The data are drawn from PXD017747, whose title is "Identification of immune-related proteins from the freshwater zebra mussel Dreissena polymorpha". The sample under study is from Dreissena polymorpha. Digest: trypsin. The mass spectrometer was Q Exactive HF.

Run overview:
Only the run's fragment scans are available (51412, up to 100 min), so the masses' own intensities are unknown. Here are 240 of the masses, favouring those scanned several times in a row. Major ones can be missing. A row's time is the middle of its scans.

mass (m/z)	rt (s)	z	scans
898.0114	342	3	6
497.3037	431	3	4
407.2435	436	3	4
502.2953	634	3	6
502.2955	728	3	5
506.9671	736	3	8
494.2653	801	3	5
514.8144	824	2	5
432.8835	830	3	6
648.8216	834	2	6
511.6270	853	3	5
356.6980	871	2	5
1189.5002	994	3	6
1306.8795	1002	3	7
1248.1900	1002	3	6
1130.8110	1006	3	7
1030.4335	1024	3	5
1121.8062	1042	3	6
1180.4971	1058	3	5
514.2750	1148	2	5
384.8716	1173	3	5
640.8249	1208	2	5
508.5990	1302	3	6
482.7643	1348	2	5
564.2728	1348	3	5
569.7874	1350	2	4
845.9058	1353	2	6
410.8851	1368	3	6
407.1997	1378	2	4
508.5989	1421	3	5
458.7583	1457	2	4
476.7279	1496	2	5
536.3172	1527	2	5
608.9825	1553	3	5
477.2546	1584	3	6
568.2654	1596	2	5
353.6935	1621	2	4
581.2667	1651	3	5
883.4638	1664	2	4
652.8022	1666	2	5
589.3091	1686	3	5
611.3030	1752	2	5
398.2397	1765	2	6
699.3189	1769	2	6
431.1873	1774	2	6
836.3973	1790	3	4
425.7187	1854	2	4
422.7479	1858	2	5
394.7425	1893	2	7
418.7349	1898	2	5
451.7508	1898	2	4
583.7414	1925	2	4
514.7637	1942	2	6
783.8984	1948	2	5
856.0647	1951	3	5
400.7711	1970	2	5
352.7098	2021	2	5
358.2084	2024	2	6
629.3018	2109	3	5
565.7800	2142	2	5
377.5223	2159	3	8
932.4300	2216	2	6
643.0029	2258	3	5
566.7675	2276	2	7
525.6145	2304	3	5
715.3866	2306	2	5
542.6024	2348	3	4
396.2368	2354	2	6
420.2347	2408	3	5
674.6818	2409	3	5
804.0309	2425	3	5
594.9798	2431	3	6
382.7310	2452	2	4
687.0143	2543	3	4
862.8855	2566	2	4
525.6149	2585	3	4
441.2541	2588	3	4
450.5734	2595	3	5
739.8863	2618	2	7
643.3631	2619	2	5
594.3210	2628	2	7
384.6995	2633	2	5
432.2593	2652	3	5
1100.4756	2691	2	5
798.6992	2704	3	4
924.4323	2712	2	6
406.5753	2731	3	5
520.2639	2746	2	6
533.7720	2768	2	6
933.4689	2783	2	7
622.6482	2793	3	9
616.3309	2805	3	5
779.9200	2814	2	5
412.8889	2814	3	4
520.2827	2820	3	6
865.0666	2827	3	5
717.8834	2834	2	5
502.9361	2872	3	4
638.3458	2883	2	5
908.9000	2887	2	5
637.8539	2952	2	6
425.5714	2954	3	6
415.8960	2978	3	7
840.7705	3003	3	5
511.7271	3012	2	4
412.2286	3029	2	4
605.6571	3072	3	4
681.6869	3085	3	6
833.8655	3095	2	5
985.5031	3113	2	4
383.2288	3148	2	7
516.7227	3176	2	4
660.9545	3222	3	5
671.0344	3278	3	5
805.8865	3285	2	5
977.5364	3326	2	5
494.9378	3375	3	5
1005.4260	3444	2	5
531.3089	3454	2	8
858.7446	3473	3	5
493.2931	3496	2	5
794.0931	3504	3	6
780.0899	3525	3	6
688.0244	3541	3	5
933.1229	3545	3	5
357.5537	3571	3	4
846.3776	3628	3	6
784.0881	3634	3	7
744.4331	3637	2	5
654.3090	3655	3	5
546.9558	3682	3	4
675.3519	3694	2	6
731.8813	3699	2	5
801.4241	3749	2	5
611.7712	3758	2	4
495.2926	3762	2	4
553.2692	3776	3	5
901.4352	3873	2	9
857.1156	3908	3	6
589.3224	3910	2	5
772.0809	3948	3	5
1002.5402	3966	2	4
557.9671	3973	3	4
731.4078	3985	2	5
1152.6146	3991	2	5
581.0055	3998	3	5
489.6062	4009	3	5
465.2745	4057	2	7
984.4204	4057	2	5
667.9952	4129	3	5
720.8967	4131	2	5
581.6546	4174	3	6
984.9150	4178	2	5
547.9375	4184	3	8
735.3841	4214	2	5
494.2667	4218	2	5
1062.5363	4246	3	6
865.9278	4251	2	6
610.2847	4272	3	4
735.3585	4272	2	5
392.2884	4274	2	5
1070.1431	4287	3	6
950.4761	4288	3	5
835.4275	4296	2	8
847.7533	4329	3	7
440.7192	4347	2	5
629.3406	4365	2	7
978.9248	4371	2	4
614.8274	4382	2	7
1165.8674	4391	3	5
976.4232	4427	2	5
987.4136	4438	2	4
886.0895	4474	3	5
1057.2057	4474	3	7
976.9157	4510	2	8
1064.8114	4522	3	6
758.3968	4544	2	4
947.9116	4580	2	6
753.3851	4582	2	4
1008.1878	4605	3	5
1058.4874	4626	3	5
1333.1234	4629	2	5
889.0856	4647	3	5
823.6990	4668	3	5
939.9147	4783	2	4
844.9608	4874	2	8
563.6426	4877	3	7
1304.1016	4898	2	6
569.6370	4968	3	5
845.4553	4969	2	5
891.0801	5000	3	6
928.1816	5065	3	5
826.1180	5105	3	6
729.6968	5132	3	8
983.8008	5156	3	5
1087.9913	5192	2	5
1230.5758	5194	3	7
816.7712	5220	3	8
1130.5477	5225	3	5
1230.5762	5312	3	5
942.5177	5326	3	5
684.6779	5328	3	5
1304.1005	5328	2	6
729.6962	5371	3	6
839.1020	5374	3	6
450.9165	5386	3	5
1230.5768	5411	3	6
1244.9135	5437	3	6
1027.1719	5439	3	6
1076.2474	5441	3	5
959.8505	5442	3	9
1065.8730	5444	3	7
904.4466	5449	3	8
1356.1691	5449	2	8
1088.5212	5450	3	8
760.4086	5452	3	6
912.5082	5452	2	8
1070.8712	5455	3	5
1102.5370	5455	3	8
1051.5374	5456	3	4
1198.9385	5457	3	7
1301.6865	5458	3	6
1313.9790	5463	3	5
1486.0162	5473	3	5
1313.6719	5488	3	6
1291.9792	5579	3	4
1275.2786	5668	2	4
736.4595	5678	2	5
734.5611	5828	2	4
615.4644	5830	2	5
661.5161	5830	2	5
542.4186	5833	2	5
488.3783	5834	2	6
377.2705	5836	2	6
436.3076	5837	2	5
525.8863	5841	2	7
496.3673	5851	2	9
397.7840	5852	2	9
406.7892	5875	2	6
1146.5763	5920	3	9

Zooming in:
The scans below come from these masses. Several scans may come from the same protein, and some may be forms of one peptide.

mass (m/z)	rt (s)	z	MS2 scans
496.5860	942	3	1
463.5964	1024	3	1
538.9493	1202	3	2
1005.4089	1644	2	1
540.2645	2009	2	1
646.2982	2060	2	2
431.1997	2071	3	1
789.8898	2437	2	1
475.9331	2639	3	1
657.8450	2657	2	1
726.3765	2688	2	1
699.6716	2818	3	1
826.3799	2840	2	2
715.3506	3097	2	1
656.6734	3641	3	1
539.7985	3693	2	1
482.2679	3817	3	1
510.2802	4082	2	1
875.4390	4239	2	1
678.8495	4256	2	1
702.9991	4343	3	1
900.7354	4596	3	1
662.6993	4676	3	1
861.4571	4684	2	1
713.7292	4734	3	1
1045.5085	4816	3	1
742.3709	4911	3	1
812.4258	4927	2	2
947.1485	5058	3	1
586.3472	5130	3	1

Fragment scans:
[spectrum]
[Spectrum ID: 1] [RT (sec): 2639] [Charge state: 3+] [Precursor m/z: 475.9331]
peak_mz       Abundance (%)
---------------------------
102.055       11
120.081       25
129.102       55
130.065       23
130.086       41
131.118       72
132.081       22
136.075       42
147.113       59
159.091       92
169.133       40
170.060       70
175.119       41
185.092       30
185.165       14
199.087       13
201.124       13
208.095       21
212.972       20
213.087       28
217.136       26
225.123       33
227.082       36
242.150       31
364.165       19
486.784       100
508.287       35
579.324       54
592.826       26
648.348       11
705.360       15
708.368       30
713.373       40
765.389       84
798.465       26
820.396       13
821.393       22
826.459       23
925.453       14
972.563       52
What each peak is:
ion	m/z
y(1) +K	147.113
y(9)	972.563
y(9)^2+	486.784
y(11)^2+ +PD	592.826
b(2) +LQ	242.150
y(1)-18	129.102
y(1)-17	130.086
b(2)-17	225.123
imm(F)	120.081
Best hit: LQPDPARFPSGIK
Est. probability: 90%
Source protein: Alpha-galactosidase (DPMN_107322, A0A9D4K6V2)

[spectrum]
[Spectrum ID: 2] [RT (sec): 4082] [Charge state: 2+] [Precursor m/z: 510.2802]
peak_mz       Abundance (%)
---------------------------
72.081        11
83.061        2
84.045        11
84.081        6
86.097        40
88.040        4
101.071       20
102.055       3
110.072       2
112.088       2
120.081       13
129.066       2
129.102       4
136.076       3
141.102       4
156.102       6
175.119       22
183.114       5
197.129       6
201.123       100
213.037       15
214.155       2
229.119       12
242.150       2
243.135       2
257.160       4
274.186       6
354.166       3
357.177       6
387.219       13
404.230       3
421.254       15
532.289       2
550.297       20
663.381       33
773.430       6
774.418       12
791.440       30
What each peak is:
ion	m/z
y(1) +R	175.119
y(2) +V	274.186
y(3) +F	421.254
y(4) +E	550.297
y(5) +L	663.381
y(6) +Q	791.440
b(2) +DI	229.119
b(3) +Q	357.177
y(2)-17	257.160
y(3)-17	404.230
y(4)-18	532.289
y(6)-18	773.430
y(6)-17	774.418
y(6)-18^2+	387.219
a(1)	88.040
a(2)	201.123
int IQ-28	214.155
int IQ	242.150
int LE	243.135
imm(V)	72.081
imm(E-18)	84.045
imm(L/I)	86.097
imm(Q)	101.071
imm(E)	102.055
imm(R-17)	112.088
imm(F)	120.081
Best hit: DIQLEFVR
Est. probability: 99%
Source protein: Dolichyl-diphosphooligosaccharide--protein glycosyltransferase 48 kDa subunit (DPMN_119533, A0A9D4GLX7)

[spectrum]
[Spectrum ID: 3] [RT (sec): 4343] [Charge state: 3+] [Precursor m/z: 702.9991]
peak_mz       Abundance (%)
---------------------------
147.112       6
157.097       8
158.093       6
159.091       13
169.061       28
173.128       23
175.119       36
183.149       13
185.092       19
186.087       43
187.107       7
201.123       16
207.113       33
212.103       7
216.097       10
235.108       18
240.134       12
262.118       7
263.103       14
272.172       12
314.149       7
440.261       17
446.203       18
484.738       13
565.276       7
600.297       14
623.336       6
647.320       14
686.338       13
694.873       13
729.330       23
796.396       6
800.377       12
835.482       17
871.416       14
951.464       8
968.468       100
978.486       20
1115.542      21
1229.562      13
What each peak is:
ion	m/z
y(1) +R	175.119
y(5)	686.338
y(7) +GQ	871.416
y(8) +P	968.468
y(8)^2+	484.738
y(9) +F	1115.542
b(2) +GQ	186.087
b(2)-17	169.061
a(2)	158.093
int PS-28	157.097
int PS	185.092
int SF-28	207.113
int QS	216.097
int SF	235.108
int FN	262.118
int FD	263.103
int PSFN	446.203
imm(W)	159.091
Best hit: GQFDVPSFNFPGQSHTWR
Est. probability: 90%
Source protein: Uncharacterized protein (DPMN_029932, A0A9D4LZK1)

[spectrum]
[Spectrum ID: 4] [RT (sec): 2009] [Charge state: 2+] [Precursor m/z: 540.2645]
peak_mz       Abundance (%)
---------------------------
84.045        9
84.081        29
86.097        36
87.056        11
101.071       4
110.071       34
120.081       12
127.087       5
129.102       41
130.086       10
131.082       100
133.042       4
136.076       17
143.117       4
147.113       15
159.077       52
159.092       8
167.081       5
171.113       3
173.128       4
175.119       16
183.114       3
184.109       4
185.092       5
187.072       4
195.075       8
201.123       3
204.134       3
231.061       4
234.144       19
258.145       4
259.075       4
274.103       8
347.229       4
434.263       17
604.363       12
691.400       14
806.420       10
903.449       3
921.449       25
What each peak is:
ion	m/z
y(1) +K	147.113
y(2) +S	234.144
y(3) +L	347.229
y(4) +S	434.263
y(6) +GL	604.363
y(7) +S	691.400
y(8) +D	806.420
y(9) +D	921.449
b(2) +SA	159.077
b(3) +D	274.103
y(1)-18	129.102
y(1)-17	130.086
y(9)-18	903.449
a(2)	131.082
int GL-28	143.117
int GL	171.113
int LS-28	173.128
int LS-18	183.114
int AD	187.072
int LS	201.123
int DD	231.061
int SGL	258.145
imm(K-17)	84.081
imm(L/I)	86.097
Best hit: SADDSGLSLSK
Est. probability: 99%
Source protein: Dolichyl-diphosphooligosaccharide--protein glycosyltransferase 48 kDa subunit (DPMN_119533, A0A9D4GLX7)

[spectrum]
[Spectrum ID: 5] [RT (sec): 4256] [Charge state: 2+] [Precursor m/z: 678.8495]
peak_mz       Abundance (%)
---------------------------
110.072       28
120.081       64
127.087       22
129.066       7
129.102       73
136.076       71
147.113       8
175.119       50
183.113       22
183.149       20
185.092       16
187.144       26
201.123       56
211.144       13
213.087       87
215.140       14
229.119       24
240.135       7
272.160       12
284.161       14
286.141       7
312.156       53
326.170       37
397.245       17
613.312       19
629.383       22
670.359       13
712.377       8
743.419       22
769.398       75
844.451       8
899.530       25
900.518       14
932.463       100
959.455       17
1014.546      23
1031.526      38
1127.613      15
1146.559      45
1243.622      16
What each peak is:
ion	m/z
y(1) +R	175.119
y(4) +YQF	613.312
y(5) +V	712.377
y(6) +G	769.398
y(7) +Y	932.463
y(8) +V	1031.526
y(9) +D	1146.559
y(10) +P	1243.622
b(2) +LP	211.144
b(3) +D	326.170
a(2)	183.149
int PD-28	185.092
int PD	213.087
int PDV	312.156
imm(F)	120.081
imm(Y)	136.076
Best hit: LPDVYGVYQFR
Est. probability: 99%
Source protein: Dolichyl-diphosphooligosaccharide--protein glycosyltransferase 48 kDa subunit (DPMN_119533, A0A9D4GLX7)

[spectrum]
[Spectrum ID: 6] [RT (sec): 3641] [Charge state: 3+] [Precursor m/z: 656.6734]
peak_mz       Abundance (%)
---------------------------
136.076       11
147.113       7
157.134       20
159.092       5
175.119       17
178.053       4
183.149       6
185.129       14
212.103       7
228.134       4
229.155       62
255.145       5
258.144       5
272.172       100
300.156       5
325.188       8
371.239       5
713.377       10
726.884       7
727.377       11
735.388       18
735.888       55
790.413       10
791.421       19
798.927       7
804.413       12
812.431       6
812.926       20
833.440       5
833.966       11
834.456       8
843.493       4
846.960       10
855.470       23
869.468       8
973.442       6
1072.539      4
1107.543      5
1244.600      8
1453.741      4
What each peak is:
ion	m/z
y(1) +R	175.119
y(2) +P	272.172
y(10)	1107.543
y(11) +H	1244.600
b(2) +LA	185.129
b(3) +D	300.156
y(2)-17	255.145
a(2)	157.134
int PNL	325.188
Best hit: LADPNLVHSANLTSFDPR picked at isotope +1
Est. probability: 90%
Source protein: Pyridoxal-dependent decarboxylase domain-containing protein 1 (DPMN_026823, A0A9D4LU58)

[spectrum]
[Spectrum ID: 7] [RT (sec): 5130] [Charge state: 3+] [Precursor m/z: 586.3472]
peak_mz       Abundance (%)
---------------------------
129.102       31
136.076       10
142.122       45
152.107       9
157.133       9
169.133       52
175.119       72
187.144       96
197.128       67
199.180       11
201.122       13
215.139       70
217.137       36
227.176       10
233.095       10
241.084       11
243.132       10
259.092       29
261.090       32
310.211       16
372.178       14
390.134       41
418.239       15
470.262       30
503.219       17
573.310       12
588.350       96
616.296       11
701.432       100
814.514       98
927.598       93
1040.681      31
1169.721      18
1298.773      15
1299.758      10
What each peak is:
ion	m/z
y(1) +R	175.119
y(3) +KD	418.239
y(5) +GL	588.350
y(6) +L	701.432
y(7) +L	814.514
y(8) +L	927.598
y(9) +I	1040.681
y(10) +E	1169.721
y(11) +E	1298.773
b(2) +LT	215.139
b(2)-18	197.128
b(3)-18	310.211
a(2)	187.144
int IL-28	199.180
int IL	227.176
int ME-28	233.095
int EE-18	241.084
int EI	243.132
int EE	259.092
int ME	261.090
int EEI	372.178
int MEE	390.134
int LMEE	503.219
Best hit: LTLMEEILLLGLKDR
Est. probability: 99%
Source protein: Golgi phosphoprotein 3 (DPMN_116458, A0A9D4KPG8)

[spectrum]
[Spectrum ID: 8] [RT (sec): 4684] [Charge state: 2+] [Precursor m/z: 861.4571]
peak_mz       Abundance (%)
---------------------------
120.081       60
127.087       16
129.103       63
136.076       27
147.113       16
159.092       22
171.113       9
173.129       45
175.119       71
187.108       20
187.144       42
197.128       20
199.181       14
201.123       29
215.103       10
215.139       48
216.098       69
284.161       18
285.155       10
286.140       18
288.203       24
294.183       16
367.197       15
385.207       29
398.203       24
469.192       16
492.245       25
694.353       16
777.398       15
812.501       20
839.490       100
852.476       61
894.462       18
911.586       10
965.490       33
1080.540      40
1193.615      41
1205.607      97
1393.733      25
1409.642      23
What each peak is:
ion	m/z
y(1) +R	175.119
y(5)	694.353
y(7) +TV	894.462
y(9) +DA	1080.540
y(10) +L	1193.615
y(12) +SI	1393.733
b(2) +SQ	216.098
b(4)-18	398.203
imm(Y)	136.076
Best hit: SQISILDATVLNYER
Est. probability: 99%
Source protein: Pyridoxal-dependent decarboxylase domain-containing protein 1 (DPMN_026823, A0A9D4LU58)

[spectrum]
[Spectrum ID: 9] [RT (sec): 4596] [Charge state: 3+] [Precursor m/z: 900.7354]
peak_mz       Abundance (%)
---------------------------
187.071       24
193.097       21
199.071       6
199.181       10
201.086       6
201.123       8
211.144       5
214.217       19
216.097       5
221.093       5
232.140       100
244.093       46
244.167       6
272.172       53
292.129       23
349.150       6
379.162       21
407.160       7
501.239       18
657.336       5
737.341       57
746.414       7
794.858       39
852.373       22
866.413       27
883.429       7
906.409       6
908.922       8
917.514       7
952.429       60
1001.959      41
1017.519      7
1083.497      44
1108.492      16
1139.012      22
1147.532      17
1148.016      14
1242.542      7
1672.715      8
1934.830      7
What each peak is:
ion	m/z
y(2) +GR	232.140
y(5) +GPD	501.239
y(6) +R	657.336
y(8) +PE	883.429
y(12)^2+	737.341
y(13)^2+ +D	794.858
y(14)^2+ +D	852.373
y(15)^2+ +I	908.922
y(16)^2+ +S	952.429
y(17)^2+ +V	1001.959
y(18)^2+ +Y	1083.497
y(19)^2+ +Q	1147.532
b(2) +DA	187.071
b(3) +G	244.093
b(4) +Y	407.160
y(8)-17	866.413
y(19)-17^2+	1139.012
a(3)	216.097
a(4)	379.162
int GY-28	193.097
int SI	201.123
int LP	211.144
int GY	221.093
int YQ	292.129
int GYQ	349.150
Best hit: DAGYQYVSIDDC(cam)WMLPERGPDGR
Est. probability: 99%
Source protein: Alpha-galactosidase (DPMN_107322, A0A9D4K6V2)

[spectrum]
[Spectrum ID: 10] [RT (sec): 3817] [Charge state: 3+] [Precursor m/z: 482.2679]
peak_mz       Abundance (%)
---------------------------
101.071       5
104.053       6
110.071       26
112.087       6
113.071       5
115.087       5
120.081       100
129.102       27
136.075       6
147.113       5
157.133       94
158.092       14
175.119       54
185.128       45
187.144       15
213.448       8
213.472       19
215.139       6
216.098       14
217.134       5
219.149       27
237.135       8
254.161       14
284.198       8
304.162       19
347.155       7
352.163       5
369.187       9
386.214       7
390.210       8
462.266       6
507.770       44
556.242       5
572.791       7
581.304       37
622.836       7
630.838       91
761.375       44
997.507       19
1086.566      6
What each peak is:
ion	m/z
y(1) +R	175.119
y(3) +PN	386.214
y(6) +PFM	761.375
y(8)^2+ +PR	507.770
y(9)^2+ +F	581.304
y(10)^2+ +V	630.838
b(2) +AL	185.128
b(3) +V	284.198
y(1)-17	158.092
y(3)-17	369.187
y(8)-17	997.507
y(9)-17^2+	572.791
a(2)	157.133
int PR	254.161
imm(M)	104.053
imm(R-17)	112.087
imm(F)	120.081
Best hit: ALVFPRPFMPNR
Est. probability: 99%
Source protein: Uncharacterized protein (DPMN_029932, A0A9D4LZK1)

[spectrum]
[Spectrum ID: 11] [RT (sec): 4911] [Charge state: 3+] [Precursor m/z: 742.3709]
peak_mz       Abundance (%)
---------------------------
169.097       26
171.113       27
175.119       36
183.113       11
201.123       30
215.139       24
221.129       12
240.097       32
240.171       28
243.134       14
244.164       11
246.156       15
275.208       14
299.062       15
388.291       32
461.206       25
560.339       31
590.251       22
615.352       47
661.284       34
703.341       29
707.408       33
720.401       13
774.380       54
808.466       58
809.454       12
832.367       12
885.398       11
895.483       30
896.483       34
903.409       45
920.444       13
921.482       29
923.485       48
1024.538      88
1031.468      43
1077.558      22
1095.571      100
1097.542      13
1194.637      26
What each peak is:
ion	m/z
y(2) +KK	275.208
y(3) +L	388.291
y(5) +GD	560.339
y(6) +F	707.408
y(8) +DT	923.485
y(9) +T	1024.538
y(10) +A	1095.571
y(11) +V	1194.637
b(2) +AP	169.097
b(6)	661.284
b(8) +LE	903.409
b(9) +Q	1031.468
y(10)-18	1077.558
b(8)-18	885.398
int VA	171.113
int EL-28	215.139
int EL	243.134
int PTFD	461.206
Best hit: APTFDELEQVATDTFGDLKK
Est. probability: 99%
Source protein: Uncharacterized protein (DPMN_029932, A0A9D4LZK1)

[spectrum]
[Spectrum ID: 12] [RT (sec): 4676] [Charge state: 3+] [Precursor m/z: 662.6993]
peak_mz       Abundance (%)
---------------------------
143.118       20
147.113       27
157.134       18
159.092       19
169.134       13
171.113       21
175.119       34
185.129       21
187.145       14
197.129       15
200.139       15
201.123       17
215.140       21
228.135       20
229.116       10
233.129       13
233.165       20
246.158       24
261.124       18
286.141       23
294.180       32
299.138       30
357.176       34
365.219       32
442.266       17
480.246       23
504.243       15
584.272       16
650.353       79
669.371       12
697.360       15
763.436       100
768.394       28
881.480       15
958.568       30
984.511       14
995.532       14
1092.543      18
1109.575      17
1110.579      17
What each peak is:
ion	m/z
y(1) +K	147.113
y(2) +F	294.180
y(3) +A	365.219
y(4) +D	480.246
y(6) +GI	650.353
y(7) +L	763.436
b(4)	584.272
b(5) +I	697.360
b(6) +A	768.394
b(7) +L	881.480
b(8) +N	995.532
b(9) +N	1109.575
b(9)-17	1092.543
a(2)	299.138
int LG-28	143.118
int IA-28	157.134
int LG	171.113
int IA	185.129
int LN-28	200.139
int LN	228.135
int GID	286.141
int GIDA	357.176
int KEIA	442.266
b(9) isotope	1110.579
Best hit: YYKEIALNNILGIDAFK picked at isotope +1
Est. probability: 90%

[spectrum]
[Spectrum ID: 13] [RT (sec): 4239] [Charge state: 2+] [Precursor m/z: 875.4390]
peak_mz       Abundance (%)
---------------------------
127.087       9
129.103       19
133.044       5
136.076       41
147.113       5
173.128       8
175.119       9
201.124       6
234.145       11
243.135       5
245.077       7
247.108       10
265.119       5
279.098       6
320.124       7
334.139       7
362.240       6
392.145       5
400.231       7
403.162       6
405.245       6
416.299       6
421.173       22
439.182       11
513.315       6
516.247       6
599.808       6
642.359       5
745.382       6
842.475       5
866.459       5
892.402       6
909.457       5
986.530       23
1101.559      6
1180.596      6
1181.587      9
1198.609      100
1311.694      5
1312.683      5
What each peak is:
ion	m/z
y(1) +R	175.119
y(4) +GPA	400.231
y(5) +I	513.315
y(6) +E	642.359
y(8) +SI	842.475
y(10) +GS	986.530
y(11) +D	1101.559
y(12) +P	1198.609
y(12)^2+	599.808
y(13) +L	1311.694
b(4)	439.182
y(12)-18	1180.596
y(12)-17	1181.587
b(3)-18	320.124
b(4)-18	421.173
int SI-28	173.128
int SI	201.124
int IE	243.135
int YT-18	247.108
int YT	265.119
imm(Y)	136.076
Best hit: SSYTLPDGSSIEIGPAR
Est. probability: 99%
Source protein: Uncharacterized protein (DPMN_165466, A0A9D4EWX0)

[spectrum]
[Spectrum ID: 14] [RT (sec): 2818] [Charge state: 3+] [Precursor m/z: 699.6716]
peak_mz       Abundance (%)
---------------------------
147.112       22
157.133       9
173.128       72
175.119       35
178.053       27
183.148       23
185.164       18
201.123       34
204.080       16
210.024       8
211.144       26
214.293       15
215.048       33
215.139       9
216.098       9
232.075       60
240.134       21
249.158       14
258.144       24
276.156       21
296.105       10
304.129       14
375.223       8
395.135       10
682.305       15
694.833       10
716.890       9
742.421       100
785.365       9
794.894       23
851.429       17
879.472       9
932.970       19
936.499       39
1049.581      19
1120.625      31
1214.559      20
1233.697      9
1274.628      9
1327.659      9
What each peak is:
ion	m/z
y(1) +K	147.112
y(2) +E	276.156
y(3) +V	375.223
y(11)	1274.628
y(12)^2+ +N	694.833
y(14)^2+ +SI	794.894
y(15)^2+ +L	851.429
y(16)^2+ +Y	932.970
b(2) +AC(cam)	232.075
b(3) +Y	395.135
y(2)-18	258.144
a(2)	204.080
Best hit: AC(cam)YLSINPTREESAEVEK picked at isotope +1
Est. probability: 90%
Source protein: Uncharacterized protein (DPMN_165466, A0A9D4EWX0)

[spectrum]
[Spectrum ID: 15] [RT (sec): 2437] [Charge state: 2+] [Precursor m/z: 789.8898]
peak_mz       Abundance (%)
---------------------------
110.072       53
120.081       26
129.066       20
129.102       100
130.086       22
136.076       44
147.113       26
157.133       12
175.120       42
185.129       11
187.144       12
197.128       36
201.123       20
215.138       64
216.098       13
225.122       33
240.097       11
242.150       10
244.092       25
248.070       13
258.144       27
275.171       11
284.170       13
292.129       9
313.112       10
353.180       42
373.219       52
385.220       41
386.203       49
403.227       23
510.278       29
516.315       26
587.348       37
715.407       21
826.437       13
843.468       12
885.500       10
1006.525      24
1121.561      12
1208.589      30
What each peak is:
ion	m/z
y(1) +K	147.113
y(2) +Q	275.171
y(3) +Q	403.227
y(4) +I	516.315
y(5) +A	587.348
y(6) +Q	715.407
y(7) +Q	843.468
y(8) +Y	1006.525
y(9) +D	1121.561
y(10) +S	1208.589
y(1)-18	129.102
y(1)-17	130.086
y(2)-17	258.144
y(3)-18	385.220
y(3)-17	386.203
y(7)-17	826.437
b(2)-18	225.122
b(3)-18	353.180
a(2)	215.138
int AI-28	157.133
int AI	185.129
int QS	216.098
int LQ	242.150
int YQ	292.129
imm(Y)	136.076
Best hit: ELQSDYQQAIQQK
Est. probability: 99%
Source protein: Uncharacterized protein (DPMN_087123, A0A9D4KTA5)

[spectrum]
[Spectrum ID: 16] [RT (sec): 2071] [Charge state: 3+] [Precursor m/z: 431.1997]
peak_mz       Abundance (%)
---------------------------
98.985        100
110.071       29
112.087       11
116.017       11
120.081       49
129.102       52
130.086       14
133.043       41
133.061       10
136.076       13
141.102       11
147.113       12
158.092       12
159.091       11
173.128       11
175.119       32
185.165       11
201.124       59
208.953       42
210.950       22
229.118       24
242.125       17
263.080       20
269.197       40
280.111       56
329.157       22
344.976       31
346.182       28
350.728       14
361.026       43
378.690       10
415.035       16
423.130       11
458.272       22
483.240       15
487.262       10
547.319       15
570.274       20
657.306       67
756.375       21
What each peak is:
ion	m/z
y(1) +R	175.119
y(3) +GN	346.182
y(4) +H	483.240
y(4)^2+	242.125
y(5) +S	570.274
y(6) +S	657.306
y(6)^2+	329.157
y(7) +V	756.375
y(7)^2+	378.690
b(3) +C(cam)FD	423.130
y(1)-17	158.092
a(1)	133.043
a(2)	280.111
int DL-28	201.124
int DL	229.118
imm(H)	110.071
imm(R-17)	112.087
imm(F)	120.081
Best hit: C(cam)FDLVSSHGNR
Est. probability: 99%
Source protein: Uncharacterized protein (DPMN_087123, A0A9D4KTA5)

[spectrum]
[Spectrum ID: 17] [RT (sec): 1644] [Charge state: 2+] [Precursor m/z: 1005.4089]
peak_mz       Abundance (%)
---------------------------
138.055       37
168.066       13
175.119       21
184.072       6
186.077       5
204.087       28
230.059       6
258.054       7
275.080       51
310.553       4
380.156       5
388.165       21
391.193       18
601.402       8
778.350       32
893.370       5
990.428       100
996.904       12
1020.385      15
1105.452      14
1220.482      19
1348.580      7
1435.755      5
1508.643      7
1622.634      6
What each peak is:
ion	m/z
y(1) +R	175.119
y(3) +SE	391.193
y(6) +NC(cam)I	778.350
y(7) +D	893.370
y(8) +P	990.428
y(9) +D	1105.452
y(10) +D	1220.482
y(11) +K	1348.580
b(2) +C(cam)N	275.080
b(3) +L	388.165
b(8)	1020.385
b(2)-17	258.054
p-17^2+	996.904
Best hit: C(cam)NLNC(cam)KDDPDNC(cam)ISER
Est. probability: 99%
Source protein: Alpha-galactosidase (DPMN_107322, A0A9D4K6V2)

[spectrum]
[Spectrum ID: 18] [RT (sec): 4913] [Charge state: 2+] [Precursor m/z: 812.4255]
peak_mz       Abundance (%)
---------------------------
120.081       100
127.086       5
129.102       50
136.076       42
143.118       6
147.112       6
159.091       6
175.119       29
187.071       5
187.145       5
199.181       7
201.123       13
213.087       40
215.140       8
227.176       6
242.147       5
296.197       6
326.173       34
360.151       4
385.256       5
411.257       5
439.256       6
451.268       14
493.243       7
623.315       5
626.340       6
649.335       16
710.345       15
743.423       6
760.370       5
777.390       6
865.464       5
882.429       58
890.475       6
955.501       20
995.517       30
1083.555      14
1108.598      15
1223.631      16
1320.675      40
What each peak is:
ion	m/z
y(1) +R	175.119
y(3) +YL	451.268
y(5) +GD	623.315
y(6) +S	710.345
y(8) +AT	882.429
y(9) +L	995.517
y(10) +L	1108.598
y(11) +D	1223.631
y(12) +P	1320.675
a(2)	129.102
int PD	213.087
int PDL	326.173
int PDLL	439.256
imm(F)	120.081
imm(Y)	136.076
Best hit: GVFPDLLATSGDYLR
Est. probability: 99%
Source protein: DDB1- and CUL4-associated factor 7 (DPMN_000784, A0A9D4RPT1)
Looks chimeric with: LISLIQPDIGGMLPR/2 at m/z 811.97, with b(2) 227.176, y(3) 385.256, y(7) 743.423, y(9) 955.501, y(10) 1083.555

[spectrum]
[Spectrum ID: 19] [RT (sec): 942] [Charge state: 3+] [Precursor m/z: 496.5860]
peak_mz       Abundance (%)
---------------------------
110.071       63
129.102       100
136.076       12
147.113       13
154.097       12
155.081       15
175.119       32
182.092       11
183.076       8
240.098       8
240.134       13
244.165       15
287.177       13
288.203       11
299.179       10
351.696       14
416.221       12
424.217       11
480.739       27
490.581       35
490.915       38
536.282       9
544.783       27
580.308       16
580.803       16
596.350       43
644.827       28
What each peak is:
ion	m/z
y(1) +R	175.119
y(2) +L	288.203
y(4)^2+ +ER	287.177
y(5)^2+ +E	351.696
y(6)^2+ +E	416.221
y(7)^2+ +E	480.739
y(8)^2+ +K	544.783
y(9)^2+ +A	580.308
y(10)^2+ +E	644.827
y(8)-17^2+	536.282
b(2)-18	182.092
b(2)-17	183.076
p-18^3+	490.581
p-17^3+	490.915
Best hit: QAEAKEEEERLR
Est. probability: 99%
Source protein: Protein deacetylase HDAC6 (DPMN_004437, A0A9D4MQC0)

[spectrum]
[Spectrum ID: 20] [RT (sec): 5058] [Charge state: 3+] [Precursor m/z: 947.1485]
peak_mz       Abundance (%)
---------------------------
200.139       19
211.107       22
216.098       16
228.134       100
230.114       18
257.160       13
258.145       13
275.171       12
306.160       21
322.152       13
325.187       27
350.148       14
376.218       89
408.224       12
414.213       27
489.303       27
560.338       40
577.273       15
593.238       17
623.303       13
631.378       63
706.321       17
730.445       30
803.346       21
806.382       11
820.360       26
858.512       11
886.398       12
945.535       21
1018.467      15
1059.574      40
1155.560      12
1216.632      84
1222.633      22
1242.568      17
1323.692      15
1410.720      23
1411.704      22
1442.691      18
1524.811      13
What each peak is:
ion	m/z
y(2) +MR	306.160
y(10)	1242.568
y(12) +SI	1442.691
b(2) +QV	228.134
b(2)-17	211.107
b(6)-17	623.303
a(2)	200.139
int SHP	322.152
int HPD	350.148
Best hit: QVINNAC(cam)ATQAILSILLNC(cam)SHPDMR
Est. probability: 60%
Source protein: Ubiquitin carboxyl-terminal hydrolase (DPMN_151947, A0A9D4J7G5), if the peptide is right

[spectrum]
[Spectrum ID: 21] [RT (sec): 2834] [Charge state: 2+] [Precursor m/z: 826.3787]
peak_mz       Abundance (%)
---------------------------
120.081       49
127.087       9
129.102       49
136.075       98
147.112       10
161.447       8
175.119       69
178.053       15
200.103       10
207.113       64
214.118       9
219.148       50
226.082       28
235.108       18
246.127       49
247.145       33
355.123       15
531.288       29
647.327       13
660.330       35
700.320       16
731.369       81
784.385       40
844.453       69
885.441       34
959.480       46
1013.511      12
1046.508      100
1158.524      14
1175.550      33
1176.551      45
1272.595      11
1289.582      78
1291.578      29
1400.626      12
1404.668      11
What each peak is:
ion	m/z
y(1) +R	175.119
y(4) +NLE	531.288
y(5) +E	660.330
y(6) +A	731.369
y(7) +I	844.453
y(8) +D	959.480
y(9) +S	1046.508
y(10) +E	1175.550
b(2) +YA	235.108
y(10)-17	1158.524
y(12)-17	1400.626
y(12)-18^2+	700.320
a(2)	207.113
int AQ	200.103
imm(Y)	136.075
y(10) isotope	1176.551
Best hit: YAQNESDIAENLER
Est. probability: 99%
Source protein: Uncharacterized protein (DPMN_087123, A0A9D4KTA5)

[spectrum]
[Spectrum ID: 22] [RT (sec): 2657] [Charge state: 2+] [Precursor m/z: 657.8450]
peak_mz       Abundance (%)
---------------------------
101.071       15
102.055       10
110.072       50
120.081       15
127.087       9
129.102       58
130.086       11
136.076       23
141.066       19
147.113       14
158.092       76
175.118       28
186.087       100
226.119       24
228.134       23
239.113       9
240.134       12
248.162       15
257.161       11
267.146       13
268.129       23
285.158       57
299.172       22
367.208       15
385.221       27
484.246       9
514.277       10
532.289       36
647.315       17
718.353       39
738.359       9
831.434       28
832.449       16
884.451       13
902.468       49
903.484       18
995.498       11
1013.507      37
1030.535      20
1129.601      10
What each peak is:
ion	m/z
y(1) +K	147.113
y(2) +T	248.162
y(3) +H	385.221
y(4) +F	532.289
y(5) +D	647.315
y(6) +A	718.353
y(7) +I	831.434
y(8) +A	902.468
y(9) +Q	1030.535
y(10) +V	1129.601
b(2) +NA	186.087
b(3) +V	285.158
b(5) +QA	484.246
y(1)-18	129.102
y(1)-17	130.086
y(3)-18	367.208
y(4)-18	514.277
y(8)-18	884.451
y(9)-17	1013.507
b(3)-18	267.146
b(3)-17	268.129
a(2)	158.092
a(3)	257.161
int VQ	228.134
int HT	239.113
int AVQ	299.172
imm(Q)	101.071
imm(H)	110.072
imm(F)	120.081
Best hit: NAVQAIADFHTK
Est. probability: 99%
Source protein: Chromo domain-containing protein (DPMN_174104, A0A9D4IIA1)

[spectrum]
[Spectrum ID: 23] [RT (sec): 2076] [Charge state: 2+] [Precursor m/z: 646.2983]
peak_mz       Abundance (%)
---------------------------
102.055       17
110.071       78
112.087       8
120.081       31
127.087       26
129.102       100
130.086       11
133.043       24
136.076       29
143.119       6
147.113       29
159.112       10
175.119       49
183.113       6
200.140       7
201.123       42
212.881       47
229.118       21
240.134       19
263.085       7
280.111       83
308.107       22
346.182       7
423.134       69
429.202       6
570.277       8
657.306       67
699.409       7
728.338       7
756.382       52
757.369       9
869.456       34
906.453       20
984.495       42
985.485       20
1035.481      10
The same neutral mass as scan 16, in a different charge state and at about the same time. The peaks in common include scan 16's b(3), y(1), y(3), y(5), y(6) and y(7).
What each peak is:
ion	m/z
y(1) +R	175.119
y(3) +GN	346.182
y(5) +SH	570.277
y(6) +S	657.306
y(7) +V	756.382
y(8) +L	869.456
y(9) +D	984.495
b(2) +C(cam)F	308.107
b(3) +D	423.134
a(1)	133.043
a(2)	280.111
int DL-28	201.123
int DL	229.118
imm(H)	110.071
imm(R-17)	112.087
imm(F)	120.081
Best hit: C(cam)FDLVSSHGNR
Est. probability: 99%
Source protein: Uncharacterized protein (DPMN_087123, A0A9D4KTA5)

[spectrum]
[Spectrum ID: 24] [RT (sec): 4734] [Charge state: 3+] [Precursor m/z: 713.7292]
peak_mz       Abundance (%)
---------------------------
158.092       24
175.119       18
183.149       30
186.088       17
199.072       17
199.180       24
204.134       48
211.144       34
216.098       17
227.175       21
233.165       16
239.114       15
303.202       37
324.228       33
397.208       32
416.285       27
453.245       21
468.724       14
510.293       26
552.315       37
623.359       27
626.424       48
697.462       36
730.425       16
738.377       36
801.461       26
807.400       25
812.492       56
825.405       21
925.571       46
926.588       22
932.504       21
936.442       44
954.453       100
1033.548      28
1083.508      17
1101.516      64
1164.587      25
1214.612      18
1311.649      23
What each peak is:
ion	m/z
y(2) +GK	204.134
y(3) +V	303.202
y(4) +I	416.285
y(6) +PI	626.424
y(7) +A	697.462
y(8) +D	812.492
y(9) +L	925.571
b(2) +HT	239.114
b(4) +TI	453.245
b(5) +V	552.315
b(6) +A	623.359
b(7) +D	738.377
b(8) +S	825.405
b(9) +E	954.453
b(10) +F	1101.516
b(11) +L	1214.612
b(8)-18	807.400
b(9)-18	936.442
b(9)-18^2+	468.724
b(10)-18	1083.508
int PI-28	183.149
int LL-28	199.180
int PI	211.144
int LL	227.175
int PII	324.228
int LDAP	397.208
Best hit: HTTIVADSEFLLDAPIIVGK
Est. probability: 99%
Source protein: Dolichyl-diphosphooligosaccharide--protein glycosyltransferase 48 kDa subunit (DPMN_119533, A0A9D4GLX7)
Looks chimeric with: NATNVEQAFMTMAAEIKNR/3 at m/z 713.68, with y(1) 175.119, b(2) 186.088, y(6) 730.425, y(7) 801.461, y(8) 932.504, y(9) 1033.548, y(10) 1164.587, y(11) 1311.649

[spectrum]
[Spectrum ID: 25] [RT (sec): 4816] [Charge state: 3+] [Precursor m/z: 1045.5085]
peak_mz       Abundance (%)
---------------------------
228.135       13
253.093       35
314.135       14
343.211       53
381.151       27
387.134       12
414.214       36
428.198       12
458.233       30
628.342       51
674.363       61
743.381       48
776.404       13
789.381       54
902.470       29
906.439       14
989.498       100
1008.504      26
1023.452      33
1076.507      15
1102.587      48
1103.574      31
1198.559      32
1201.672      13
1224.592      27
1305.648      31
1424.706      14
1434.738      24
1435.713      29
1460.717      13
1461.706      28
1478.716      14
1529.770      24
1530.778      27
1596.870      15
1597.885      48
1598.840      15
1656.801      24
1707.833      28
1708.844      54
What each peak is: none
Best hit: none found

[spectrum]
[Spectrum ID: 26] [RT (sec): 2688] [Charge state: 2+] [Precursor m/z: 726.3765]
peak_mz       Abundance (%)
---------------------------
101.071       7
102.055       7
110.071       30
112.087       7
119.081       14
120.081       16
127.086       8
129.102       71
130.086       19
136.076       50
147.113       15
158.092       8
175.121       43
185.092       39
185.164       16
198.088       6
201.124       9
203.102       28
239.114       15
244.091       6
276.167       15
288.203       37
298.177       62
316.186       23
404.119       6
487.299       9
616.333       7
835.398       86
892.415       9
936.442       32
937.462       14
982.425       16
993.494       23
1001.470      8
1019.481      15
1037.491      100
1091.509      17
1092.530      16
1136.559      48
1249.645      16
What each peak is:
ion	m/z
y(1) +R	175.121
y(2) +T	276.167
y(7)	835.398
y(8) +T	936.442
y(9) +T	1037.491
y(10) +V	1136.559
y(11) +I	1249.645
b(2) +TT	203.102
b(3) +I	316.186
y(1)-17	158.092
y(9)-18	1019.481
b(2)-18	185.092
b(3)-18	298.177
int VT	201.124
imm(E)	102.055
imm(R-17)	112.087
Best hit: TTIVTTPTMTETR
Est. probability: 99%
Source protein: Chromo domain-containing protein (DPMN_174104, A0A9D4IIA1)

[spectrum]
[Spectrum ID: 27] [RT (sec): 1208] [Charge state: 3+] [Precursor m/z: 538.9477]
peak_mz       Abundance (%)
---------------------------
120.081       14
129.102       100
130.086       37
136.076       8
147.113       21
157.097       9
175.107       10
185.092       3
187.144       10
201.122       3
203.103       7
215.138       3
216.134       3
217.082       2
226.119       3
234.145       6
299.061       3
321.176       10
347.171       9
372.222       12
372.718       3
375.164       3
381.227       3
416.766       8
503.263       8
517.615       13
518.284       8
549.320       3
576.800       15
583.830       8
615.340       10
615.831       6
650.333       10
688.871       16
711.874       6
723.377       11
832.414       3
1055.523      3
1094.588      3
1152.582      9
What each peak is:
ion	m/z
y(1) +K	147.113
y(2) +S	234.145
y(3) +S	321.176
y(6) +SEI	650.333
y(10)	1055.523
y(11) +P	1152.582
y(11)^2+	576.800
b(2) +TT	203.103
y(1)-18	129.102
y(1)-17	130.086
y(2)-18	216.134
b(2)-18	185.092
a(2)	175.107
int PGGY	375.164
int PGGYK	503.263
imm(Y)	136.076
Best hit: TTMKPGGYKSEISSK picked at isotope +1
Est. probability: 99%
Source protein: HSac2 domain-containing protein (DPMN_128953, A0A9D4H3U8)

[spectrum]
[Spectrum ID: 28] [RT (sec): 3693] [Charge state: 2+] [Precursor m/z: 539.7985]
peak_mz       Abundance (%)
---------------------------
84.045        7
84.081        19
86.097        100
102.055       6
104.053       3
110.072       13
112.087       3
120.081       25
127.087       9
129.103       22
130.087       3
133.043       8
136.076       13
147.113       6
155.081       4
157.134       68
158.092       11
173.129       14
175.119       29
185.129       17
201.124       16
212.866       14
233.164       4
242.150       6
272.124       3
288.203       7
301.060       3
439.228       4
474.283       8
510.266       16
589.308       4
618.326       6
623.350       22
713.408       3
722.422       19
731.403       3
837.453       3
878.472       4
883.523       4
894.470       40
What each peak is:
ion	m/z
y(1) +R	175.119
y(2) +L	288.203
y(5) +NDT	618.326
y(6) +I	731.403
y(7) +F	878.472
b(2) +SL	201.124
y(1)-17	158.092
a(2)	173.129
imm(L/I)	86.097
imm(R-17)	112.087
imm(F)	120.081
Best hit: SLFINDTLR
Est. probability: 99%
Source protein: Spliceosome-associated protein CWC15 homolog (DPMN_136679, A0A9D4JCW0)

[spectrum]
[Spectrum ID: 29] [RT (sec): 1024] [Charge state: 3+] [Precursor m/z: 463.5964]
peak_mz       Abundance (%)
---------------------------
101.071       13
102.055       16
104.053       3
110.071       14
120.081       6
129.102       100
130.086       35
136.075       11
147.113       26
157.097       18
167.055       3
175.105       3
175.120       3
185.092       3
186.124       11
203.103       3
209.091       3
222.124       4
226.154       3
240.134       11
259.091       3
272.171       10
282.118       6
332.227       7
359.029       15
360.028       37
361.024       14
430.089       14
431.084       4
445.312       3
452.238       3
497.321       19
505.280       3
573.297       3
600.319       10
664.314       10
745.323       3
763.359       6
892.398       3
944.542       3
What each peak is:
ion	m/z
y(1) +K	147.113
y(3) +GK	332.227
y(4) +I	445.312
y(8)	944.542
b(2) +TT	203.103
b(5) +NKQ	573.297
y(1)-18	129.102
y(1)-17	130.086
b(2)-18	185.092
a(2)	175.105
imm(Q)	101.071
imm(E)	102.055
Best hit: TTNKQLEEIGKK
Est. probability: 99%
Source protein: Thyroglobulin type-1 domain-containing protein (DPMN_080232, A0A9D4BTN7)

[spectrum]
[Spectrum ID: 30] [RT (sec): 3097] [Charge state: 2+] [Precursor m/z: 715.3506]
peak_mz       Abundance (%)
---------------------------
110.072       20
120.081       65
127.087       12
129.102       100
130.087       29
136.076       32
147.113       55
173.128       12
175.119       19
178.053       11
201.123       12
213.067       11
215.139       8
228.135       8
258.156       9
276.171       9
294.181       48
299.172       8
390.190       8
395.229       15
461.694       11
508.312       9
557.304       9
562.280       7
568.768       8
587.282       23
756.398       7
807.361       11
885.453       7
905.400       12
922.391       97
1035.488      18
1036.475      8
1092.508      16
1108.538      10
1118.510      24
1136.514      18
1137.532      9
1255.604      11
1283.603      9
What each peak is:
ion	m/z
y(1) +K	147.113
y(2) +F	294.181
y(3) +T	395.229
y(4) +L	508.312
b(2) +SL	201.123
b(5) +RDD	587.282
b(7) +GY	807.361
b(8) +D	922.391
b(8)^2+	461.694
b(9) +L	1035.488
b(10) +T	1136.514
b(10)^2+	568.768
b(11) +F	1283.603
y(1)-18	129.102
y(1)-17	130.087
y(2)-18	276.171
b(10)-18	1118.510
a(2)	173.128
int LT	215.139
imm(F)	120.081
imm(Y)	136.076
Best hit: SLRDDGYDLTFK
Est. probability: 99%
Source protein: Dolichyl-diphosphooligosaccharide--protein glycosyltransferase 48 kDa subunit (DPMN_119533, A0A9D4GLX7)

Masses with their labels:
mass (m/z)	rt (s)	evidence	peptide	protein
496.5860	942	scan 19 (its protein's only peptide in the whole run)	QAEAKEEEERLR	Protein deacetylase HDAC6 (A0A9D4MQC0) (rests on one peptide)
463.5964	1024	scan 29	TTNKQLEEIGKK	Thyroglobulin type-1 domain-containing protein (A0A9D4BTN7)
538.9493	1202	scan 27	TTMKPGGYKSEISSK picked at isotope +1	HSac2 domain-containing protein (A0A9D4H3U8)
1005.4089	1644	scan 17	C(cam)NLNC(cam)KDDPDNC(cam)ISER	Alpha-galactosidase (A0A9D4K6V2)
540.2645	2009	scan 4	SADDSGLSLSK	Dolichyl-diphosphooligosaccharide--protein glycosyltransferase 48 kDa subunit (A0A9D4GLX7)
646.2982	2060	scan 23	C(cam)FDLVSSHGNR	Uncharacterized protein (A0A9D4KTA5)
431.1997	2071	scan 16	C(cam)FDLVSSHGNR	Uncharacterized protein (A0A9D4KTA5)
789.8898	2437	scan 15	ELQSDYQQAIQQK	Uncharacterized protein (A0A9D4KTA5)
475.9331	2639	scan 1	LQPDPARFPSGIK	Alpha-galactosidase (A0A9D4K6V2)
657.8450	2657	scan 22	NAVQAIADFHTK	Chromo domain-containing protein (A0A9D4IIA1)
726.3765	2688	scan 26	TTIVTTPTMTETR	Chromo domain-containing protein (A0A9D4IIA1)
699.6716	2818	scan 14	AC(cam)YLSINPTREESAEVEK picked at isotope +1	Uncharacterized protein (A0A9D4EWX0)
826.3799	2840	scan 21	YAQNESDIAENLER	Uncharacterized protein (A0A9D4KTA5)
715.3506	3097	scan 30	SLRDDGYDLTFK	Dolichyl-diphosphooligosaccharide--protein glycosyltransferase 48 kDa subunit (A0A9D4GLX7)
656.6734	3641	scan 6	LADPNLVHSANLTSFDPR picked at isotope +1	Pyridoxal-dependent decarboxylase domain-containing protein 1 (A0A9D4LU58)
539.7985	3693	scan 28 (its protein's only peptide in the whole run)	SLFINDTLR	Spliceosome-associated protein CWC15 homolog (A0A9D4JCW0) (rests on one peptide)
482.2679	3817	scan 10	ALVFPRPFMPNR	Uncharacterized protein (A0A9D4LZK1)
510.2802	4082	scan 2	DIQLEFVR	Dolichyl-diphosphooligosaccharide--protein glycosyltransferase 48 kDa subunit (A0A9D4GLX7)
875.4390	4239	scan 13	SSYTLPDGSSIEIGPAR	Uncharacterized protein (A0A9D4EWX0)
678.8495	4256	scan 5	LPDVYGVYQFR	Dolichyl-diphosphooligosaccharide--protein glycosyltransferase 48 kDa subunit (A0A9D4GLX7)
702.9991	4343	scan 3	GQFDVPSFNFPGQSHTWR	Uncharacterized protein (A0A9D4LZK1)
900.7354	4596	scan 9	DAGYQYVSIDDC(cam)WMLPERGPDGR	Alpha-galactosidase (A0A9D4K6V2)
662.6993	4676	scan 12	YYKEIALNNILGIDAFK picked at isotope +1	-
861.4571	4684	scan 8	SQISILDATVLNYER	Pyridoxal-dependent decarboxylase domain-containing protein 1 (A0A9D4LU58)
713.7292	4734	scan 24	HTTIVADSEFLLDAPIIVGK	Dolichyl-diphosphooligosaccharide--protein glycosyltransferase 48 kDa subunit (A0A9D4GLX7)
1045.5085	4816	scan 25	no label	-
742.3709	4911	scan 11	APTFDELEQVATDTFGDLKK	Uncharacterized protein (A0A9D4LZK1)
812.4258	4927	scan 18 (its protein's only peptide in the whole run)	GVFPDLLATSGDYLR	DDB1- and CUL4-associated factor 7 (A0A9D4RPT1) (rests on one peptide)
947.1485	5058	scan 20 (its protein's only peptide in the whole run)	QVINNAC(cam)ATQAILSILLNC(cam)SHPDMR (uncertain)	Ubiquitin carboxyl-terminal hydrolase (A0A9D4J7G5), if the peptide is right (rests on one peptide)
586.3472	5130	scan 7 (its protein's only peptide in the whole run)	LTLMEEILLLGLKDR	Golgi phosphoprotein 3 (A0A9D4KPG8) (rests on one peptide)

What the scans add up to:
- Scans 1, 9 and 17: 3 peptides of Alpha-galactosidase (DPMN_107322, A0A9D4K6V2). These scans cover residues 49-64 and 80-115 of its 419 residues.
- Scans 2, 4, 5, 24 and 30: 5 peptides of Dolichyl-diphosphooligosaccharide--protein glycosyltransferase 48 kDa subunit (DPMN_119533, A0A9D4GLX7). These scans cover residues 46-68, 150-169, 331-338 and 360-370 of its 437 residues.
- Scans 3, 10 and 11: 3 peptides of Uncharacterized protein (DPMN_029932, A0A9D4LZK1). These scans cover residues 63-82, 95-112 and 548-559 of its 932 residues.
- Scans 6 and 8: 2 peptides of Pyridoxal-dependent decarboxylase domain-containing protein 1 (DPMN_026823, A0A9D4LU58). These scans cover residues 405-422 and 606-620 of its 693 residues.
- Scans 13 and 14: 2 peptides of Uncharacterized protein (DPMN_165466, A0A9D4EWX0). These scans cover residues 221-255 of its 376 residues.
- Scans 15, 16, 21 and 23: 3 peptides of Uncharacterized protein (DPMN_087123, A0A9D4KTA5). These scans cover residues 68-81, 367-377 and 550-562 of its 758 residues.
- Scans 22 and 26: 2 peptides of Chromo domain-containing protein (DPMN_174104, A0A9D4IIA1). These scans cover residues 61-72 and 119-131 of its 267 residues.